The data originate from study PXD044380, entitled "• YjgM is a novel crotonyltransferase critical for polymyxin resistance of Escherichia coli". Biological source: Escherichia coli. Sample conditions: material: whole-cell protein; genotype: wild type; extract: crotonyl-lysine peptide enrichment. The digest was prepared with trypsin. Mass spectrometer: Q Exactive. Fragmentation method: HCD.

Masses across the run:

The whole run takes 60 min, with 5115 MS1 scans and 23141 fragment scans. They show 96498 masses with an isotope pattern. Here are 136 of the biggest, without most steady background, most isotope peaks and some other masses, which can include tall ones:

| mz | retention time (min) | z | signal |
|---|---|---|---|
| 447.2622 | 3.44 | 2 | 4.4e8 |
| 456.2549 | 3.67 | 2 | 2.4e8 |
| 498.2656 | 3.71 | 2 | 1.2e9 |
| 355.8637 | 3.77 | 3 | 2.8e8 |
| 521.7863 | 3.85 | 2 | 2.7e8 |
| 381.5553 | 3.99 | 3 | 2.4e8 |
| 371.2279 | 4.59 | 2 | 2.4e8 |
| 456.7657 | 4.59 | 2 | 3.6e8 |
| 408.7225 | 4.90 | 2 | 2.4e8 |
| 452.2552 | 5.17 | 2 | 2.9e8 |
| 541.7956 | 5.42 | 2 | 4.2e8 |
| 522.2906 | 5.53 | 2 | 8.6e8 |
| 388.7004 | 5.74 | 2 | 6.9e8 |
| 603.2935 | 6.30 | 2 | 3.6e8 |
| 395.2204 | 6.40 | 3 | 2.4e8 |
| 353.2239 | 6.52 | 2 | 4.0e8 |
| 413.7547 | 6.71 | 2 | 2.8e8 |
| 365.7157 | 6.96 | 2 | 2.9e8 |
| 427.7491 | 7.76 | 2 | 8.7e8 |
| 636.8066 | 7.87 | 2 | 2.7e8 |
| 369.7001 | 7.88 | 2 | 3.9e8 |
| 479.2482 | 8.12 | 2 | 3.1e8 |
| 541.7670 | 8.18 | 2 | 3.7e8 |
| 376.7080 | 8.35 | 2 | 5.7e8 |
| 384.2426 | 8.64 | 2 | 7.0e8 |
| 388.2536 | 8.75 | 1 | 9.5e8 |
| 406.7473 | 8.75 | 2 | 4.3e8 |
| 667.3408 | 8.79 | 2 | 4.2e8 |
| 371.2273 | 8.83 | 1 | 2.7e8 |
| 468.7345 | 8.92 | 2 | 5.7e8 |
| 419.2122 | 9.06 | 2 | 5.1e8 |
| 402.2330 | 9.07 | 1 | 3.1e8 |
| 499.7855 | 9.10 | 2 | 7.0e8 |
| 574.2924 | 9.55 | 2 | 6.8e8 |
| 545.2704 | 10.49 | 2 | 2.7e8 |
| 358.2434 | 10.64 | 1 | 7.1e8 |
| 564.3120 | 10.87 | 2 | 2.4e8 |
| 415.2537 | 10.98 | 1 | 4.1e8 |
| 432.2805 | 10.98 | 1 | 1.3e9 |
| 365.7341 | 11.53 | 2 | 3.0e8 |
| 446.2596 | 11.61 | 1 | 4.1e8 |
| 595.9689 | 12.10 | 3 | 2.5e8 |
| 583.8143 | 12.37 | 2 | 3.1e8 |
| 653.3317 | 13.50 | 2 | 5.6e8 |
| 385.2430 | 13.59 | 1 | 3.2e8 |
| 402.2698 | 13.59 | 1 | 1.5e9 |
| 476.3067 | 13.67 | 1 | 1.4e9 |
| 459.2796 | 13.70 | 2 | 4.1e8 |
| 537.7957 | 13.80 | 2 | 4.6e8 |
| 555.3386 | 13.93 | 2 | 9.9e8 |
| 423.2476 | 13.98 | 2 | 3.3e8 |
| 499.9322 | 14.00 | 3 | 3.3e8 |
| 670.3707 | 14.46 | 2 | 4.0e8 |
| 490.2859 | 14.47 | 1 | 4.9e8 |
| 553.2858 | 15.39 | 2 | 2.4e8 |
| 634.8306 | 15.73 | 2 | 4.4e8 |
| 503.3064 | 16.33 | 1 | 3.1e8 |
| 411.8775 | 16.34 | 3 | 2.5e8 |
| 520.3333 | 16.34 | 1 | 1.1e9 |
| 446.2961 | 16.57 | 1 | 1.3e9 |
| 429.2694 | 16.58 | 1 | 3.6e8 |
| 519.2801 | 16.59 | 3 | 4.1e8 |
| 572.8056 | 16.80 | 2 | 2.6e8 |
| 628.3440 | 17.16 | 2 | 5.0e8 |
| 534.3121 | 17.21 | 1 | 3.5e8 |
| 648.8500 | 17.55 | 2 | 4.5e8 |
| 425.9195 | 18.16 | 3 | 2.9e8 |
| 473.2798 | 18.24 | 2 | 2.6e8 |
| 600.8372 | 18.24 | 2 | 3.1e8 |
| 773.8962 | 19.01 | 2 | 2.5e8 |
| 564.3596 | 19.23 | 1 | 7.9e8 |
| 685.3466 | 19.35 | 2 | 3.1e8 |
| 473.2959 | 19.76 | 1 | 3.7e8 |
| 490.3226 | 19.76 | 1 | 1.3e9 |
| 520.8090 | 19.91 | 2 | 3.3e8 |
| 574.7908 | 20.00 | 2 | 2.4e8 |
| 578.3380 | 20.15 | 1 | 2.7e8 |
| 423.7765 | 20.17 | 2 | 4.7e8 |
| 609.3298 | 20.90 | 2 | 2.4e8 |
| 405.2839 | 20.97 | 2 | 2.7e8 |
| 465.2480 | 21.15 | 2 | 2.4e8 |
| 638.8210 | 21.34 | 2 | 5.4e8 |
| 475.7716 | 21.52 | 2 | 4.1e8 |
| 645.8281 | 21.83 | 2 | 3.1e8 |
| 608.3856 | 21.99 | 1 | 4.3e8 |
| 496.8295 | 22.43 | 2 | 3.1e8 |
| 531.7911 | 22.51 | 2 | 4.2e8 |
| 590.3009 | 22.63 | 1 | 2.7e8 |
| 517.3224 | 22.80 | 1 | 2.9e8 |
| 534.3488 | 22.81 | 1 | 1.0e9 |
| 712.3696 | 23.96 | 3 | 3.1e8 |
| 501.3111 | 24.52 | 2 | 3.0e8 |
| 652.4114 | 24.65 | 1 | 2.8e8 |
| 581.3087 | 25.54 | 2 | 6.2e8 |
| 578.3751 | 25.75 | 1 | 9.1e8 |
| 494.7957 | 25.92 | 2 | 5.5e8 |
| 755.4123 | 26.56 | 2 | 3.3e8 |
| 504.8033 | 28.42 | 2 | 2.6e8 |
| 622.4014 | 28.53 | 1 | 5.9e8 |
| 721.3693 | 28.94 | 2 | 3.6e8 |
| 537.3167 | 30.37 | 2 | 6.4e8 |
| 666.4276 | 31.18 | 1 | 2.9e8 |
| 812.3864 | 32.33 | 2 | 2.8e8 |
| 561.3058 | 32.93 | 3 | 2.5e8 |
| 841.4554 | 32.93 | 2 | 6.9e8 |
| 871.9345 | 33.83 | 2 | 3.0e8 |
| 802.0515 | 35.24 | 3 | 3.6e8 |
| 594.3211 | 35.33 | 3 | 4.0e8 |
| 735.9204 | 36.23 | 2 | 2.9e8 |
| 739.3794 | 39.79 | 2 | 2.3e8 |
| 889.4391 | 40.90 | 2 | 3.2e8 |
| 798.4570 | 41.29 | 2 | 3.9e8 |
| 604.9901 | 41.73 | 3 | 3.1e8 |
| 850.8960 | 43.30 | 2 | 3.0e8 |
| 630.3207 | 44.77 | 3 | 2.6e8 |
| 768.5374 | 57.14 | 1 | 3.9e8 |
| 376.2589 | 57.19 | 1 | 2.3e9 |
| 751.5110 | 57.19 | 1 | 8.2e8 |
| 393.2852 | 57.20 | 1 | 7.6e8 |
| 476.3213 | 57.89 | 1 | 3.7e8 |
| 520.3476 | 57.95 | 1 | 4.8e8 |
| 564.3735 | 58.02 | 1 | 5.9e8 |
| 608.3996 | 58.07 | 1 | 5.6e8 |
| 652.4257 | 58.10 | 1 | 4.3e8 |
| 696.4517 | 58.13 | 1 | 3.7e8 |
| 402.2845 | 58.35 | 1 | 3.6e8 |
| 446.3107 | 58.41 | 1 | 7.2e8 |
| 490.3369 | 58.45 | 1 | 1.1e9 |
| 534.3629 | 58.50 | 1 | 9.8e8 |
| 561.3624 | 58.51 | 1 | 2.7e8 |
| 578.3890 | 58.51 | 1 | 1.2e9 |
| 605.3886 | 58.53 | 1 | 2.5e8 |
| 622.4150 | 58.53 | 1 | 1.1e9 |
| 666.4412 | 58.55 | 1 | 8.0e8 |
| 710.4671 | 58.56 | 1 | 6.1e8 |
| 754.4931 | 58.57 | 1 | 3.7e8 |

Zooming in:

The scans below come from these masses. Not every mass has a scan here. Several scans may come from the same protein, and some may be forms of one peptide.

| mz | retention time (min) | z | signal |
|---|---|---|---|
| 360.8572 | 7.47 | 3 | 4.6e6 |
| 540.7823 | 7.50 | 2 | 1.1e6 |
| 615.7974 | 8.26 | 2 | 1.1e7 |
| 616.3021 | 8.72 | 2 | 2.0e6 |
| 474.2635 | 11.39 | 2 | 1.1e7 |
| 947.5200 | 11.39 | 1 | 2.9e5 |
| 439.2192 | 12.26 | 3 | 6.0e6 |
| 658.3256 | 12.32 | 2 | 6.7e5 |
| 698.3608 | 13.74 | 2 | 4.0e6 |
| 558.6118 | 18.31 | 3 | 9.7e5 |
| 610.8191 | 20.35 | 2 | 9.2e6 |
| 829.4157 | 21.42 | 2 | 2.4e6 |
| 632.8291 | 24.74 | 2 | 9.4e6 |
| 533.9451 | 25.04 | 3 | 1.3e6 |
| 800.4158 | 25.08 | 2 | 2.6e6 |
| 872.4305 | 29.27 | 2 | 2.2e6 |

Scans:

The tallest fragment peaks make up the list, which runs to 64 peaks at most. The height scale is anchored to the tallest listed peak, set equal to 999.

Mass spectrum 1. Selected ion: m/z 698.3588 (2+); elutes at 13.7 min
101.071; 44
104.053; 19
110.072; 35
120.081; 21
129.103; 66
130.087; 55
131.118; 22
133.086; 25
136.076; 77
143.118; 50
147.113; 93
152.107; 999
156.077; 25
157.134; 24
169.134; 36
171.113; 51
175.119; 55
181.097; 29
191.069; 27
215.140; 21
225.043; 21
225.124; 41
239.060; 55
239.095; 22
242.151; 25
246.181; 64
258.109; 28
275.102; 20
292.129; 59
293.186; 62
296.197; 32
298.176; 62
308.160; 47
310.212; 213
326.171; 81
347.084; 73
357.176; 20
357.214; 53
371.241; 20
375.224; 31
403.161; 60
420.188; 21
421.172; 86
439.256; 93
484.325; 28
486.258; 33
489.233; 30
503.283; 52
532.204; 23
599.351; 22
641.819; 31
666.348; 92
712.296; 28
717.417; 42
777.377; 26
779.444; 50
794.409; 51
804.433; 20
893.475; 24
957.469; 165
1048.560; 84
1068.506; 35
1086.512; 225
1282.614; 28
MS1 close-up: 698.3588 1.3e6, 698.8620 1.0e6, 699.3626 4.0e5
Explained peaks:
147.113	y1 +K
246.181	y2 +V
375.224	y3 +E
503.283	y4 +Q
666.348	y5 +Y
794.409	y6 +Q
957.469	y7 +Y
1086.512	y8 +E
641.819	y9^2 +K[+68.0262]
310.212	b2 +LK[+68.0262]
439.256	b3 +E
129.103	y1-18
130.087	y1-17
357.214	y3-18
486.258	y4-17
777.377	y6-17
1068.506	y8-18
293.186	b2-17
357.176	b5-17^2
403.161	int EYQ-18
420.188	int QYQ
421.172	int EYQ
489.233	int K[+68.0262]EY
101.071	imm. Q
136.076	imm. Y
Sequences that fit: {"LK[+68.0262]EYQYQEVK": "99%"}
Source protein: Threonine--tRNA ligase (thrS, P0A8M3)

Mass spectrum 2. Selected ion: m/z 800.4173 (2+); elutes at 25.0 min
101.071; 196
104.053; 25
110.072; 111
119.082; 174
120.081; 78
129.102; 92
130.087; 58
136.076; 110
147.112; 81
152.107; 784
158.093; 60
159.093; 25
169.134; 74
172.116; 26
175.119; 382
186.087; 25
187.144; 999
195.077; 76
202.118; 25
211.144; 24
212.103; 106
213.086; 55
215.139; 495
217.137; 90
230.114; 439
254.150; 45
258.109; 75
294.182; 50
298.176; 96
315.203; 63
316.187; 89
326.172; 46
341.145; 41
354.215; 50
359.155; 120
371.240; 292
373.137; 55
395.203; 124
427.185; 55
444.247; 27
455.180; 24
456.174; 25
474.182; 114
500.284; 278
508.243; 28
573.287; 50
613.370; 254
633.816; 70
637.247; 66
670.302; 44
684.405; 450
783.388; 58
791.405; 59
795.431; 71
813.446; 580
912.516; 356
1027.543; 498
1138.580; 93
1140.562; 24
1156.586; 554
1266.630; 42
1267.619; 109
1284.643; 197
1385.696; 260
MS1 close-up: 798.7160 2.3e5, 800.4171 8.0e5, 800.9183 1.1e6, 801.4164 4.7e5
Explained peaks:
175.119	y1 +R
371.240	y2 +K[+68.0262]
500.284	y3 +E
613.370	y4 +L
684.405	y5 +A
813.446	y6 +E
912.516	y7 +V
1027.543	y8 +D
1156.586	y9 +E
1284.643	y10 +Q
1385.696	y11 +T
215.139	b2 +TL
316.187	b3 +T
444.247	b4 +Q
573.287	b5 +E
158.093	y1-17
354.215	y2-17
795.431	y6-18
1138.580	y9-18
1266.630	y10-18
1267.619	y10-17
633.816	y10-18^2
298.176	b3-18
670.302	b6-18
187.144	a2
791.405	precursor-18^2
202.118	int TQ-28
212.103	int TQ-18
230.114	int TQ
258.109	int QE
326.172	int EK[+68.0262]
341.145	int TQE-18
359.155	int TQE
373.137	int QED
474.182	int TQED
101.071	imm. Q
Sequences that fit: {"TLTQEDVEALEK[+68.0262]R": "99%"}
Source protein: Threonine--tRNA ligase (thrS, P0A8M3)

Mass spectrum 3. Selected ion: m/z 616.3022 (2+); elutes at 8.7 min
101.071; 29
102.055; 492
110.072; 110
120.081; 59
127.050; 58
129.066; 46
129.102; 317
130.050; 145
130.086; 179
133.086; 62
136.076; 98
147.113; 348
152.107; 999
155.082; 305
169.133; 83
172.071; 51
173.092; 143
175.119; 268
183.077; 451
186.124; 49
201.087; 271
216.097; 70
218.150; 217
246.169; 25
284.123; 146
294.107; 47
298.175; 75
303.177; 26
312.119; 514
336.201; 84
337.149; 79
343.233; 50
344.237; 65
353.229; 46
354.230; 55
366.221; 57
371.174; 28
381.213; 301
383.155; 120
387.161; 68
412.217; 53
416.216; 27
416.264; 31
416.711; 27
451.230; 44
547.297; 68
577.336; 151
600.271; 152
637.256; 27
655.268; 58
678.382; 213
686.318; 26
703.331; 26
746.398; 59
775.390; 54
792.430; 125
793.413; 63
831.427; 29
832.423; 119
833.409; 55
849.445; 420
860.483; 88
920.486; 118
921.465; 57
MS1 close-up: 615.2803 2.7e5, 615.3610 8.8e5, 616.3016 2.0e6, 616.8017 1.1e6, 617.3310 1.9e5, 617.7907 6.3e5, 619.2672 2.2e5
Explained peaks:
175.119	y1 +R
303.177	y2 +Q
416.264	y3 +L
547.297	y4 +M
101.071	imm. Q
Sequences that fit: {"GDSNNK[+68.0262]MLQR selected as M+1": "35%"}
Source protein: Threonine--tRNA ligase (thrS, P0A8M3), if the peptide is right

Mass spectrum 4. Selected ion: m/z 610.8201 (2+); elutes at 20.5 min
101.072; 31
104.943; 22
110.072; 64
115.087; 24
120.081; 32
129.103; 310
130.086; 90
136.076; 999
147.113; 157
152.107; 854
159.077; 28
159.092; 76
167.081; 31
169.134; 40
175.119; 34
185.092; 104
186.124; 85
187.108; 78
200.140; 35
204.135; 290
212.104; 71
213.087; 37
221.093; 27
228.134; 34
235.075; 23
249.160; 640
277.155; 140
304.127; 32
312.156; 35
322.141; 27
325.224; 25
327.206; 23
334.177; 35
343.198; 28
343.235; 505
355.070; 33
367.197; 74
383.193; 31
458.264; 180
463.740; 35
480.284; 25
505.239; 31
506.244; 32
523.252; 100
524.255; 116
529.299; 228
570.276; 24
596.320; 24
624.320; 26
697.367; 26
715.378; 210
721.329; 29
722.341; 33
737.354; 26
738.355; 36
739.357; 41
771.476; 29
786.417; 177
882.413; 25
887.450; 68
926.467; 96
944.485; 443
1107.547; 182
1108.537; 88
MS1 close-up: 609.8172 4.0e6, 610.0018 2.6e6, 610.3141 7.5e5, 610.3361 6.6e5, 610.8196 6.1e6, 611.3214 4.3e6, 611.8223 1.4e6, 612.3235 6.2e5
Explained peaks:
147.113	y1 +K
343.235	y2 +K[+68.0262]
458.264	y3 +D
529.299	y4 +A
715.378	y5 +W
786.417	y6 +A
944.485	y8 +GT
1107.547	y9 +Y
277.155	b2 +IY
334.177	b3 +G
129.103	y1-18
130.086	y1-17
325.224	y2-18
697.367	y5-18
926.467	y8-18
463.740	y8-18^2
249.160	a2
159.077	int GT
221.093	int YG
304.127	int YGT-18
312.156	int DK[+68.0262]
322.141	int YGT
383.193	int ADK[+68.0262]
136.076	imm. Y
159.092	imm. W
Sequences that fit: {"IYGTAWADK[+68.0262]K": "99%"}
Source protein: Threonine--tRNA ligase (thrS, P0A8M3)

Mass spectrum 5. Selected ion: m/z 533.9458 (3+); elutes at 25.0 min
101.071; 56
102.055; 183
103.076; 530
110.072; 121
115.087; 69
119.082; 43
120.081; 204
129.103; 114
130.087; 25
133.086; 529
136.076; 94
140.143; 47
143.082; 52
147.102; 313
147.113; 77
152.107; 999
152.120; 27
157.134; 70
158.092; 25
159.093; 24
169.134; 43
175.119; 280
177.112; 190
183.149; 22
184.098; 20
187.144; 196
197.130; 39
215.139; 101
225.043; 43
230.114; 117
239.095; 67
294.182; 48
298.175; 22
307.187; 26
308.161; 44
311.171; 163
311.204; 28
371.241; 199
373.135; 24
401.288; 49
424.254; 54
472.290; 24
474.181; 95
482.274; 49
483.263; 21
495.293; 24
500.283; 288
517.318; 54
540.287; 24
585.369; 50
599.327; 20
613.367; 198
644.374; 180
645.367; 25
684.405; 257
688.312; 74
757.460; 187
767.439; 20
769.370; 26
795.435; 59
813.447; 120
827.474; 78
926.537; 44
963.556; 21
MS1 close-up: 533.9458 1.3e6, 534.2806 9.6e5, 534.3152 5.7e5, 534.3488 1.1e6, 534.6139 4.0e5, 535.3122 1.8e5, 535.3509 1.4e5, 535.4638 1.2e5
The same neutral mass as scan 2, at another charge and at about the same time. Shared peaks include scan 2's b2, y1, y2, y3, y4, y5 and y6.
Explained peaks:
175.119	y1 +R
371.241	y2 +K[+68.0262]
500.283	y3 +E
613.367	y4 +L
307.187	y4^2
684.405	y5 +A
813.447	y6 +E
215.139	b2 +TL
688.312	b6
158.092	y1-17
482.274	y3-18
795.435	y6-18
197.130	b2-18
298.175	b3-18
769.370	b7-18
187.144	a2
373.135	int QED
474.181	int TQED
101.071	imm. Q
102.055	imm. E
Sequences that fit: {"TLTQEDVEALEK[+68.0262]R": "99%"}
Source protein: Threonine--tRNA ligase (thrS, P0A8M3)

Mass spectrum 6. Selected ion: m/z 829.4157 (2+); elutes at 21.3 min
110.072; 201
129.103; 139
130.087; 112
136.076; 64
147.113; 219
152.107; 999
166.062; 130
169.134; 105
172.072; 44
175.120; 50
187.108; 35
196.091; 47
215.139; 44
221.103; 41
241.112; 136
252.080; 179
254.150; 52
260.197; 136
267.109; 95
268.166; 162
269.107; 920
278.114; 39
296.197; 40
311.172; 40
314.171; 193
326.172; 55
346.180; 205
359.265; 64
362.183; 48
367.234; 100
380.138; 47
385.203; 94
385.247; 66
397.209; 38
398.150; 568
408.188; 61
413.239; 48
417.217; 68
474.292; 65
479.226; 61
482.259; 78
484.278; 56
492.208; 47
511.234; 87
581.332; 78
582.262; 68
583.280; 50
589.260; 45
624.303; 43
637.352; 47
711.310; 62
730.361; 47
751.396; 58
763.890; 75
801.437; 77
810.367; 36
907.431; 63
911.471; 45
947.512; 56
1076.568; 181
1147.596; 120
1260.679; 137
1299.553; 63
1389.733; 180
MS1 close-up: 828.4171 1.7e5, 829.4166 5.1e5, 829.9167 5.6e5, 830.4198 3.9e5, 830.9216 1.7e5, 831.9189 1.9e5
Explained peaks:
147.113	y1 +K
260.197	y2 +I
359.265	y3 +V
474.292	y4 +D
637.352	y5 +Y
751.396	y6 +N
947.512	y7 +K[+68.0262]
1076.568	y8 +E
1147.596	y9 +A
1260.679	y10 +L
1389.733	y11 +E
763.890	y12^2 +H
269.107	b2 +MH
398.150	b3 +E
511.234	b4 +L
582.262	b5 +A
711.310	b6 +E
907.431	b7 +K[+68.0262]
1299.553	b10 +NYD
129.103	y1-18
130.087	y1-17
380.138	b3-18
241.112	a2
267.109	int HE
278.114	int NY
311.172	int K[+68.0262]N
314.171	int ELA
326.172	int EK[+68.0262]
397.209	int AEK[+68.0262]
492.208	int NYDV
589.260	int K[+68.0262]NYD
110.072	imm. H
136.076	imm. Y
Sequences that fit: {"MHELAEK[+68.0262]NYDVIK": "99%"}
Source protein: Threonine--tRNA ligase (thrS, P0A8M3)

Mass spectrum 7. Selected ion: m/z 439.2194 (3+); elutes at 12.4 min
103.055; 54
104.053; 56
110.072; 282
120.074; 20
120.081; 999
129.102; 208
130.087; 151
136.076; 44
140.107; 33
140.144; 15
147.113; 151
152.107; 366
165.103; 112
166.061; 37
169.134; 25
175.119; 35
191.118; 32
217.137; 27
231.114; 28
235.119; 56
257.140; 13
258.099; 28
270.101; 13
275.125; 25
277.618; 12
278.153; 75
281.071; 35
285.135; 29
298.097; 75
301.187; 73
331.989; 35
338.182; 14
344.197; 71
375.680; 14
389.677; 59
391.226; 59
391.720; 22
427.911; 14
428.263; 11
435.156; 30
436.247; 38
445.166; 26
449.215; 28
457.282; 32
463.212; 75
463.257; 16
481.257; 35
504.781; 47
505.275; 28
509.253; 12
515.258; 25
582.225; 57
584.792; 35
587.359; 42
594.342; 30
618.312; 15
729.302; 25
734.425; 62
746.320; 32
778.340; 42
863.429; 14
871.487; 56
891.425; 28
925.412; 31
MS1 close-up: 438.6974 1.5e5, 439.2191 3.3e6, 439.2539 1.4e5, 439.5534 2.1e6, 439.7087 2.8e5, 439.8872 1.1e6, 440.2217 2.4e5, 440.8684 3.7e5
Explained peaks:
147.113	y1 +K
278.153	y2 +M
587.359	y4 +K[+68.0262]L
734.425	y5 +F
871.487	y6 +H
436.247	y6^2
504.781	y7^2 +H
584.792	y8^2 +C[+57.0215]
445.166	b3 +FC[+57.0215]H
582.225	b4 +H
925.412	b6 +FK[+68.0262]
463.212	b6^2
129.102	y1-18
130.087	y1-17
257.140	int HF-28
270.101	int C[+57.0215]H-28
275.125	int HH
285.135	int HF
298.097	int C[+57.0215]H
344.197	int FK[+68.0262]
435.156	int C[+57.0215]HH
457.282	int FK[+68.0262]L
481.257	int HFK[+68.0262]
594.342	int HFK[+68.0262]L
618.312	int HHFK[+68.0262]
104.053	imm. M
110.072	imm. H
120.081	imm. F
Sequences that fit: {"FC[+57.0215]HHFK[+68.0262]LMK": "99%"}
Source protein: Threonine--tRNA ligase (thrS, P0A8M3)

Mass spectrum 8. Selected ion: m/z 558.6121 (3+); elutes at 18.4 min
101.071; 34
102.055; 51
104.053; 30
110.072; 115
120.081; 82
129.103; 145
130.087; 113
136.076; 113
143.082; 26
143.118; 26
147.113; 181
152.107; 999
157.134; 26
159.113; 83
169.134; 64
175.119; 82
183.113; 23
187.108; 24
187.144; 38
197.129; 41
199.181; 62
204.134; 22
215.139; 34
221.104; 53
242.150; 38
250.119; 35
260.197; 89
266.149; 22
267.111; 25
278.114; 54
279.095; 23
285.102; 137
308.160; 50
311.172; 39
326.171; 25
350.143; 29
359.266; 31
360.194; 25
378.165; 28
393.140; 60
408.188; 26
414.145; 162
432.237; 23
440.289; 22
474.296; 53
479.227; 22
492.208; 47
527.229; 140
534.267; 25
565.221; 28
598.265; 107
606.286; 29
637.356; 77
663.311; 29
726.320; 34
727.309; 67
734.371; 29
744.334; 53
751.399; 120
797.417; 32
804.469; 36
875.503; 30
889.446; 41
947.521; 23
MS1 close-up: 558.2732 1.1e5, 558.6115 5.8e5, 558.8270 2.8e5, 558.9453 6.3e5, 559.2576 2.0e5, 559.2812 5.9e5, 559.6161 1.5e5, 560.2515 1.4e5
Relative to scan 6, the neutral mass is about 16.00 Da heavier. Shared peaks include that scan's y1, y2, y3, y4, y5, y6 and y7. Moved by the same mass: scan 6's b2 to 285.102, b3 to 414.145, b4 to 527.229, b5 to 598.265, b6 to 727.309.
Explained peaks:
147.113	y1 +K
260.197	y2 +I
359.266	y3 +V
474.296	y4 +D
637.356	y5 +Y
751.399	y6 +N
947.521	y7 +K[+68.0262]
285.102	b2 +M[+15.9949]H
414.145	b3 +E
527.229	b4 +L
598.265	b5 +A
727.309	b6 +E
129.103	y1-18
130.087	y1-17
734.371	y6-17
221.104	b2-64
350.143	b3-64
534.267	b5-64
663.311	b6-64
378.165	int YDV
393.140	int NYD
492.208	int NYDV
102.055	imm. E
104.053	imm. M
110.072	imm. H
136.076	imm. Y
Sequences that fit: {"M[+15.9949]HELAEK[+68.0262]NYDVIK": "99%"}
Source protein: Threonine--tRNA ligase (thrS, P0A8M3)

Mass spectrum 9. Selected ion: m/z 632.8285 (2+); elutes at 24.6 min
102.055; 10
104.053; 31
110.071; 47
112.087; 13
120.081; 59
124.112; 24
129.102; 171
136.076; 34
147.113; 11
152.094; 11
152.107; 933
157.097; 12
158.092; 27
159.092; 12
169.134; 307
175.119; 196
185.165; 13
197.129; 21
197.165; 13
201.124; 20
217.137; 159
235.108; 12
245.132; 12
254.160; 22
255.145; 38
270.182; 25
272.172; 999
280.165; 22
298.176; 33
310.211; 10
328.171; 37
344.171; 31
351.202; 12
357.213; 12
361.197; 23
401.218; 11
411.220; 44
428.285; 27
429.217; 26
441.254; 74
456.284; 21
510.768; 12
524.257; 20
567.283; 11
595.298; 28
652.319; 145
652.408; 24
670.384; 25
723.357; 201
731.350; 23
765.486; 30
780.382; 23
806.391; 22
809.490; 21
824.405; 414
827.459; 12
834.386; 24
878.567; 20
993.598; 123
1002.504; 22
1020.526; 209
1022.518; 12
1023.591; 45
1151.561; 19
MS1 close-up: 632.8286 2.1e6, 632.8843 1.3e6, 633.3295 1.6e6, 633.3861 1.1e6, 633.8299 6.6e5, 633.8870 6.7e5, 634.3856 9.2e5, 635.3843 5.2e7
Explained peaks:
175.119	y1 +R
361.197	y2 +W
524.257	y3 +Y
595.298	y4 +A
652.319	y5 +G
723.357	y6 +A
824.405	y7 +T
1020.526	y8 +K[+68.0262]
510.768	y8^2
1151.561	y9 +M
245.132	b2 +LM
441.254	b3 +K[+68.0262]
158.092	y1-17
344.171	y2-17
806.391	y7-18
1002.504	y8-18
567.283	y9-18^2
217.137	a2
429.217	int MK[+68.0262]T
104.053	imm. M
112.087	imm. R-17
136.076	imm. Y
159.092	imm. W
Sequences that fit: {"LMK[+68.0262]TAGAYWR": "99%"}
Source protein: Threonine--tRNA ligase (thrS, P0A8M3)

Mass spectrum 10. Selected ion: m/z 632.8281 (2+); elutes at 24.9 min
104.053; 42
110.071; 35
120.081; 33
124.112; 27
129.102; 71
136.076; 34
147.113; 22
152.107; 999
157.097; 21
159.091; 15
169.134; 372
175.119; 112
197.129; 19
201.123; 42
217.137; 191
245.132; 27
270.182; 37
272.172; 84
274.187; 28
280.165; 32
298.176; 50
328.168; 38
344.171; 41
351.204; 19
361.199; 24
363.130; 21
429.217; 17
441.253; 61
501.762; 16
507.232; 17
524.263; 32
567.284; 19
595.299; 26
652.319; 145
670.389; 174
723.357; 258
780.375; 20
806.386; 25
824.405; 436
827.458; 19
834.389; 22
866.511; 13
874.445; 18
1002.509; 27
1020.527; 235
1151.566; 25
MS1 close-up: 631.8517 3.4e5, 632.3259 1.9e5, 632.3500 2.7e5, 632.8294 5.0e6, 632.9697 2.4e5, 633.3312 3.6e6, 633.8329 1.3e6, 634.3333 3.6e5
The same precursor as scan 9 and at about the same time. Recurring here: scan 9's y2, y3, y4, y5, y6, y7, y8 and y9.
Explained peaks:
175.119	y1 +R
361.199	y2 +W
524.263	y3 +Y
595.299	y4 +A
652.319	y5 +G
723.357	y6 +A
824.405	y7 +T
1020.527	y8 +K[+68.0262]
1151.566	y9 +M
245.132	b2 +LM
441.253	b3 +K[+68.0262]
344.171	y2-17
507.232	y3-17
1002.509	y8-18
501.762	y8-18^2
567.284	y9-18^2
217.137	a2
270.182	int K[+68.0262]T-28
280.165	int K[+68.0262]T-18
298.176	int K[+68.0262]T
328.168	int MK[+68.0262]
429.217	int MK[+68.0262]T
104.053	imm. M
136.076	imm. Y
159.091	imm. W
Sequences that fit: {"LMK[+68.0262]TAGAYWR": "99%"}
Source protein: Threonine--tRNA ligase (thrS, P0A8M3)

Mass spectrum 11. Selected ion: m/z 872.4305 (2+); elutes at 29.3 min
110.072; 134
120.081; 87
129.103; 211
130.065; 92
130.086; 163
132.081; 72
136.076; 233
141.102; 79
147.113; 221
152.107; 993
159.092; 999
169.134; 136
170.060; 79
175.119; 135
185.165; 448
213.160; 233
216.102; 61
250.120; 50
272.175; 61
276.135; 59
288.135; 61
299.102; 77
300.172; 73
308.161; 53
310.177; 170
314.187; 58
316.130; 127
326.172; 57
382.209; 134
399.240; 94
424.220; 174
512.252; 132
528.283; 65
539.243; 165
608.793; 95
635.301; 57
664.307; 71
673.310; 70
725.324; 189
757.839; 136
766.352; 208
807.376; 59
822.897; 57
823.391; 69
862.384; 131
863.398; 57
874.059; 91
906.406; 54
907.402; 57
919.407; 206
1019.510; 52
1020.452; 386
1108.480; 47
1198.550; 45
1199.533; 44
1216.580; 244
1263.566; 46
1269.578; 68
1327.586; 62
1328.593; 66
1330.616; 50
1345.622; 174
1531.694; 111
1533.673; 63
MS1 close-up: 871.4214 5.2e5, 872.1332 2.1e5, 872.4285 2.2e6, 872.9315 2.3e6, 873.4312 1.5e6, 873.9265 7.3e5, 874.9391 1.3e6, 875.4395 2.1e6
Explained peaks:
147.113	y1 +K
310.177	y2 +Y
424.220	y3 +N
539.243	y4 +D
725.324	y5 +W
862.384	y6 +H
919.407	y7 +G
1020.452	y8 +T
1216.580	y9 +K[+68.0262]
608.793	y9^2
1345.622	y10 +E
673.310	y10^2
1531.694	y11 +W
766.352	y11^2
822.897	y12^2 +L
213.160	b2 +VL
399.240	b3 +W
528.283	b4 +E
129.103	y1-18
130.086	y1-17
1198.550	y9-18
1328.593	y10-17
664.307	y10-18^2
757.839	y11-17^2
185.165	a2
272.175	int LW-28
288.135	int WE-28
300.172	int LW
308.161	int EK[+68.0262]-18
316.130	int WE
326.172	int EK[+68.0262]
512.252	int WEK[+68.0262]
110.072	imm. H
136.076	imm. Y
159.092	imm. W
823.391	y12^2+i
Sequences that fit: {"VLWEK[+68.0262]TGHWDNYK": "99%"}
Source protein: Threonine--tRNA ligase (thrS, P0A8M3)

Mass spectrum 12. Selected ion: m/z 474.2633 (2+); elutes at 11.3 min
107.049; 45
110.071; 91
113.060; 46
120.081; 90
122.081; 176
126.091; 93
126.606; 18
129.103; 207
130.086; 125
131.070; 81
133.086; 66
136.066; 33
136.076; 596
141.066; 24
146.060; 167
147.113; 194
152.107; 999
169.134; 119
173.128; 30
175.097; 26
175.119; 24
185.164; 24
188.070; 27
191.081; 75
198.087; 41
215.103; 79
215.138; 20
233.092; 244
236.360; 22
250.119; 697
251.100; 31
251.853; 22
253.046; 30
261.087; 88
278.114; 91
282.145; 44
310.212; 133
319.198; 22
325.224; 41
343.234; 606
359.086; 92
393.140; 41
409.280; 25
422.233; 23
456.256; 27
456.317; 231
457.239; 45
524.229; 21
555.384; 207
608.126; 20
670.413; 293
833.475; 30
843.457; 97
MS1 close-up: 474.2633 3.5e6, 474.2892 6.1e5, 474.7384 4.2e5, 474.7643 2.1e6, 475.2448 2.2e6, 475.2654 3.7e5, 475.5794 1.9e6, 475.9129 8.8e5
Explained peaks:
147.113	y1 +K
343.234	y2 +K[+68.0262]
456.317	y3 +I
555.384	y4 +V
670.413	y5 +D
833.475	y6 +Y
278.114	b2 +NY
393.140	b3 +D
129.103	y1-18
130.086	y1-17
325.224	y2-18
261.087	b2-17
250.119	a2
215.103	int DV
310.212	int IK[+68.0262]
409.280	int VIK[+68.0262]
136.076	imm. Y
Sequences that fit: {"NYDVIK[+68.0262]K": "99%"}
Source protein: Threonine--tRNA ligase (thrS, P0A8M3)

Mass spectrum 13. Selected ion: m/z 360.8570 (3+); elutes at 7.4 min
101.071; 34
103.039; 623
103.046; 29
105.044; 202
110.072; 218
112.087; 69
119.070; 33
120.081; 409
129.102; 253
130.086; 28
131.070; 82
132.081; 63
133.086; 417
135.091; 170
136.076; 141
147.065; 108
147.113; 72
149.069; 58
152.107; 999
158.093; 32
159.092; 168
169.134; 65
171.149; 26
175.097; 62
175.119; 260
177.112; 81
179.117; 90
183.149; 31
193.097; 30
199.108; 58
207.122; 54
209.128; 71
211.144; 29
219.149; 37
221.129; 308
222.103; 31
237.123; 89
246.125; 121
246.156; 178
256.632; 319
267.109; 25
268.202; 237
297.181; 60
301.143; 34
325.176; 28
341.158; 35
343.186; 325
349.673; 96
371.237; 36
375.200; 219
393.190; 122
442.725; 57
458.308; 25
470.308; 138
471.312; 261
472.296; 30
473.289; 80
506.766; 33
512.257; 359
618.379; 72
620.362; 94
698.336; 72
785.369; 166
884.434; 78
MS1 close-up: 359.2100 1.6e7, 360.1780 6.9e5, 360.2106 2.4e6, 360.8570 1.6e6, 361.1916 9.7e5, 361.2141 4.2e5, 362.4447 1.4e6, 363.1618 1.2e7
Explained peaks:
175.119	y1 +R
246.156	y2 +A
375.200	y3 +E
512.257	y4 +H
256.632	y4^2
698.336	y5 +W
349.673	y5^2
785.369	y6 +S
393.190	y6^2
884.434	y7 +V
442.725	y7^2
158.093	y1-17
341.158	y5-17^2
169.134	a1
268.202	a2
110.072	imm. H
112.087	imm. R-17
159.092	imm. W
Sequences that fit: {"K[+68.0262]VSWHEAR": "99%"}
Source protein: Threonine--tRNA ligase (thrS, P0A8M3)

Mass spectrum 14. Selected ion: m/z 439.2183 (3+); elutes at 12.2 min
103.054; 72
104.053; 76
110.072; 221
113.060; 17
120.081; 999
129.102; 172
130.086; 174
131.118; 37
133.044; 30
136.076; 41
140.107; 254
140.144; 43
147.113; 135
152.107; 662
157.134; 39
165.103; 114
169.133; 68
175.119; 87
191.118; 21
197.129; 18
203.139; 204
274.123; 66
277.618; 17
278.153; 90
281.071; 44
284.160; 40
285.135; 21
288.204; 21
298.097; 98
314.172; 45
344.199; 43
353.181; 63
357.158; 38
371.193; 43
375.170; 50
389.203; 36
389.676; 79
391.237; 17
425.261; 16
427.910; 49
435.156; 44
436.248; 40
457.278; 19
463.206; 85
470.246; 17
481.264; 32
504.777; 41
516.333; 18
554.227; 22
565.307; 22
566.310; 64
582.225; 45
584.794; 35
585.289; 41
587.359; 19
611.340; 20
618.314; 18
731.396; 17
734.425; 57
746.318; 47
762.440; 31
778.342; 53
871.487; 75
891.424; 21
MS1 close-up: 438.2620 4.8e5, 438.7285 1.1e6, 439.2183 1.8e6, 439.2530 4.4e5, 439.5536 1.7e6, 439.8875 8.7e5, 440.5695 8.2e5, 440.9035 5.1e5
The same precursor as scan 7 and at about the same time. The peaks in common include scan 7's y1, y2, y4, y5, y6, y6^2, y7^2 and y8^2.
Explained peaks:
147.113	y1 +K
278.153	y2 +M
391.237	y3 +L
587.359	y4 +K[+68.0262]
734.425	y5 +F
871.487	y6 +H
436.248	y6^2
504.777	y7^2 +H
584.794	y8^2 +C[+57.0215]
582.225	b4
463.206	b6^2 +FK[+68.0262]
129.102	y1-18
130.086	y1-17
554.227	a4
285.135	int HF
298.097	int C[+57.0215]H
344.199	int FK[+68.0262]
435.156	int C[+57.0215]HH
457.278	int FK[+68.0262]L
618.314	int HHFK[+68.0262]
104.053	imm. M
110.072	imm. H
120.081	imm. F
133.044	imm. C(cam)
Sequences that fit: {"FC[+57.0215]HHFK[+68.0262]LMK": "99%"}
Source protein: Threonine--tRNA ligase (thrS, P0A8M3)

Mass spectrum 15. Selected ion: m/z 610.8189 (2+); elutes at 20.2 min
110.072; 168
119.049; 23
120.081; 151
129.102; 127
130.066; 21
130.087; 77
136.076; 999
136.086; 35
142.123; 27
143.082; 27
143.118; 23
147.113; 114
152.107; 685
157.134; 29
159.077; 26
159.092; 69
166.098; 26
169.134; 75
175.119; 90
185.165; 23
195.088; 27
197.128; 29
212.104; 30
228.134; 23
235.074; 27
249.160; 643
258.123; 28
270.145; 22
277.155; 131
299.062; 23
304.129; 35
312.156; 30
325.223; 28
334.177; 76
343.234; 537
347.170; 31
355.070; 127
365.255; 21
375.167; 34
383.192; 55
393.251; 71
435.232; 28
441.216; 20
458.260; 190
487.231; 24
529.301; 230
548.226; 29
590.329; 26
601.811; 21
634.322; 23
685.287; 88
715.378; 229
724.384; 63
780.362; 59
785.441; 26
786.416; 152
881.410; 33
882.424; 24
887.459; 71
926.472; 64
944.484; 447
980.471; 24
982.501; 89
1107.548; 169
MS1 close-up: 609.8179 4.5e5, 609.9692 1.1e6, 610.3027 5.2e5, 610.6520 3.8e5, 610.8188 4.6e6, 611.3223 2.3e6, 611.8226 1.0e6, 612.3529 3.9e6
Same precursor as scan 4 and at about the same time. Recurring here: scan 4's y1, y2, y3, y4, y5, y6, y8 and y9.
Explained peaks:
147.113	y1 +K
343.234	y2 +K[+68.0262]
458.260	y3 +D
529.301	y4 +A
715.378	y5 +W
786.416	y6 +A
887.459	y7 +T
944.484	y8 +G
1107.548	y9 +Y
277.155	b2 +IY
334.177	b3 +G
129.102	y1-18
130.087	y1-17
325.223	y2-18
926.472	y8-18
249.160	a2
601.811	precursor-18^2
159.077	int GT
258.123	int AW
312.156	int DK[+68.0262]
383.192	int ADK[+68.0262]
136.076	imm. Y
159.092	imm. W
Sequences that fit: {"IYGTAWADK[+68.0262]K": "99%"}
Source protein: Threonine--tRNA ligase (thrS, P0A8M3)

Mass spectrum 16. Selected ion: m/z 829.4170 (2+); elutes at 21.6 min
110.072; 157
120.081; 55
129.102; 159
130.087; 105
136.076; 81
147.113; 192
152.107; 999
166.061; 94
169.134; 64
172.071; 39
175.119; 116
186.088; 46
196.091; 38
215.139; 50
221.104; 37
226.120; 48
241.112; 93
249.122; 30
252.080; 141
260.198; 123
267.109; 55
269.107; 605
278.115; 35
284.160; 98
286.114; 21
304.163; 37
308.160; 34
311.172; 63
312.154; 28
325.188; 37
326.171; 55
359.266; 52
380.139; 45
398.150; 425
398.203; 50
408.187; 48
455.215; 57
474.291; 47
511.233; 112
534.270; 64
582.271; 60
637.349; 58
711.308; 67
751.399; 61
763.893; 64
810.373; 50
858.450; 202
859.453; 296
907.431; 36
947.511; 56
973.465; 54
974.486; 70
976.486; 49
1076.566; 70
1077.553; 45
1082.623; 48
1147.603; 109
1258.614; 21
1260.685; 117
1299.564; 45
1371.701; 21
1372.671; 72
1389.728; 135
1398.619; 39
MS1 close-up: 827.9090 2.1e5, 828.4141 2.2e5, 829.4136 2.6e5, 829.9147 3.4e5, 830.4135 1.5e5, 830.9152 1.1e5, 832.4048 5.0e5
Same precursor as scan 6 and at about the same time. Recurring here: scan 6's y5, y6, y7, y8, y9, y10, y11 and y12^2.
Explained peaks:
147.113	y1 +K
260.198	y2 +I
359.266	y3 +V
474.291	y4 +D
637.349	y5 +Y
751.399	y6 +N
947.511	y7 +K[+68.0262]
1076.566	y8 +E
1147.603	y9 +A
1260.685	y10 +L
1389.728	y11 +E
763.893	y12^2 +H
269.107	b2 +MH
398.150	b3 +E
511.233	b4 +L
582.271	b5 +A
711.308	b6 +E
907.431	b7 +K[+68.0262]
1299.564	b10 +NYD
1398.619	b11 +V
129.102	y1-18
130.087	y1-17
1371.701	y11-18
380.139	b3-18
241.112	a2
267.109	int HE
278.115	int NY
308.160	int EK[+68.0262]-18
311.172	int K[+68.0262]N
326.171	int EK[+68.0262]
110.072	imm. H
136.076	imm. Y
Sequences that fit: {"MHELAEK[+68.0262]NYDVIK": "99%"}
Source protein: Threonine--tRNA ligase (thrS, P0A8M3)

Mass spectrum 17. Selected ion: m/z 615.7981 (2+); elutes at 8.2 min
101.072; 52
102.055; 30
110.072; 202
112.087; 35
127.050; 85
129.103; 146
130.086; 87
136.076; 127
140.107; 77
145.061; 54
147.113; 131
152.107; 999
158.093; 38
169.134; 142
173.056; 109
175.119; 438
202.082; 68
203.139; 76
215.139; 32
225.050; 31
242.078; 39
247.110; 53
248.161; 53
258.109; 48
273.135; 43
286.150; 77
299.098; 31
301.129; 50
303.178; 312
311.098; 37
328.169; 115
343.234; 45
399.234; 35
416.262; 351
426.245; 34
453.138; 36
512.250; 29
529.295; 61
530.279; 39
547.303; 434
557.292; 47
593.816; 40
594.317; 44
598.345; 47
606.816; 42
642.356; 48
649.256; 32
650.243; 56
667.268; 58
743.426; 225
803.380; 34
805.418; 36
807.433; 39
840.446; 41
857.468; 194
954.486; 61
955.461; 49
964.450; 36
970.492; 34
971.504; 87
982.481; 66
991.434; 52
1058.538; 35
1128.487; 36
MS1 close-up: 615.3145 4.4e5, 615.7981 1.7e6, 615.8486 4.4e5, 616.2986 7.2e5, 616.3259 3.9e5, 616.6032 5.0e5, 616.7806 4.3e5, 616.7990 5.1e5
Explained peaks:
175.119	y1 +R
303.178	y2 +Q
416.262	y3 +L
547.303	y4 +M
743.426	y5 +K[+68.0262]
857.468	y6 +N
971.504	y7 +N
1058.538	y8 +S
173.056	b2 +GD
158.093	y1-17
286.150	y2-17
399.234	y3-17
529.295	y4-18
530.279	y4-17
840.446	y6-17
954.486	y7-17
242.078	b3-18
667.268	b6-17
145.061	a2
202.082	int SN
328.169	int K[+68.0262]M
512.250	int SNNK[+68.0262]
101.072	imm. Q
112.087	imm. R-17
Sequences that fit: {"GDSNNK[+68.0262]MLQR": "99%"}
Source protein: Threonine--tRNA ligase (thrS, P0A8M3)

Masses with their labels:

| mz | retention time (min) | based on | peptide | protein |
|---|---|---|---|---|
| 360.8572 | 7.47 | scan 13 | K[+68.0262]VSWHEAR | thrS |
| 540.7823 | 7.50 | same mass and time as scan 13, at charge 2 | K[+68.0262]VSWHEAR | thrS |
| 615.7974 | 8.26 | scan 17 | GDSNNK[+68.0262]MLQR | thrS |
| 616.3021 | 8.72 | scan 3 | GDSNNK[+68.0262]MLQR selected as M+1 (only a guess) | thrS, if the peptide is right |
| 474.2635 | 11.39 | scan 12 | NYDVIK[+68.0262]K | thrS |
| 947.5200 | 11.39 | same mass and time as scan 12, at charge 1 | NYDVIK[+68.0262]K | thrS |
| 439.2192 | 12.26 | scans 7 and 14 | FC[+57.0215]HHFK[+68.0262]LMK | thrS |
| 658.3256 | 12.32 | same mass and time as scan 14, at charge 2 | FC[+57.0215]HHFK[+68.0262]LMK | thrS |
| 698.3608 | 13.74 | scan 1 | LK[+68.0262]EYQYQEVK | thrS |
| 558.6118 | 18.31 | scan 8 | M[+15.9949]HELAEK[+68.0262]NYDVIK | thrS |
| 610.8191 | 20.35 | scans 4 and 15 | IYGTAWADK[+68.0262]K | thrS |
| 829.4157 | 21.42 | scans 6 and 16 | MHELAEK[+68.0262]NYDVIK | thrS |
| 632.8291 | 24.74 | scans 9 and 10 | LMK[+68.0262]TAGAYWR | thrS |
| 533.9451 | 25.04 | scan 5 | TLTQEDVEALEK[+68.0262]R | thrS |
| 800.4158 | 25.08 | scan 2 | TLTQEDVEALEK[+68.0262]R | thrS |
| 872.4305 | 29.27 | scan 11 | VLWEK[+68.0262]TGHWDNYK | thrS |

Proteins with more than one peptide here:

- Scans 1, 2, 4, 5, 6, 7, 8, 9, 10, 11, 12, 13, 14, 15, 16 and 17: 10 peptides of Threonine--tRNA ligase (thrS, P0A8M3). These scans cover residues 111-145, 192-227, 285-294 and 302-314 of its 642 residues. Scan 3 may belong here too.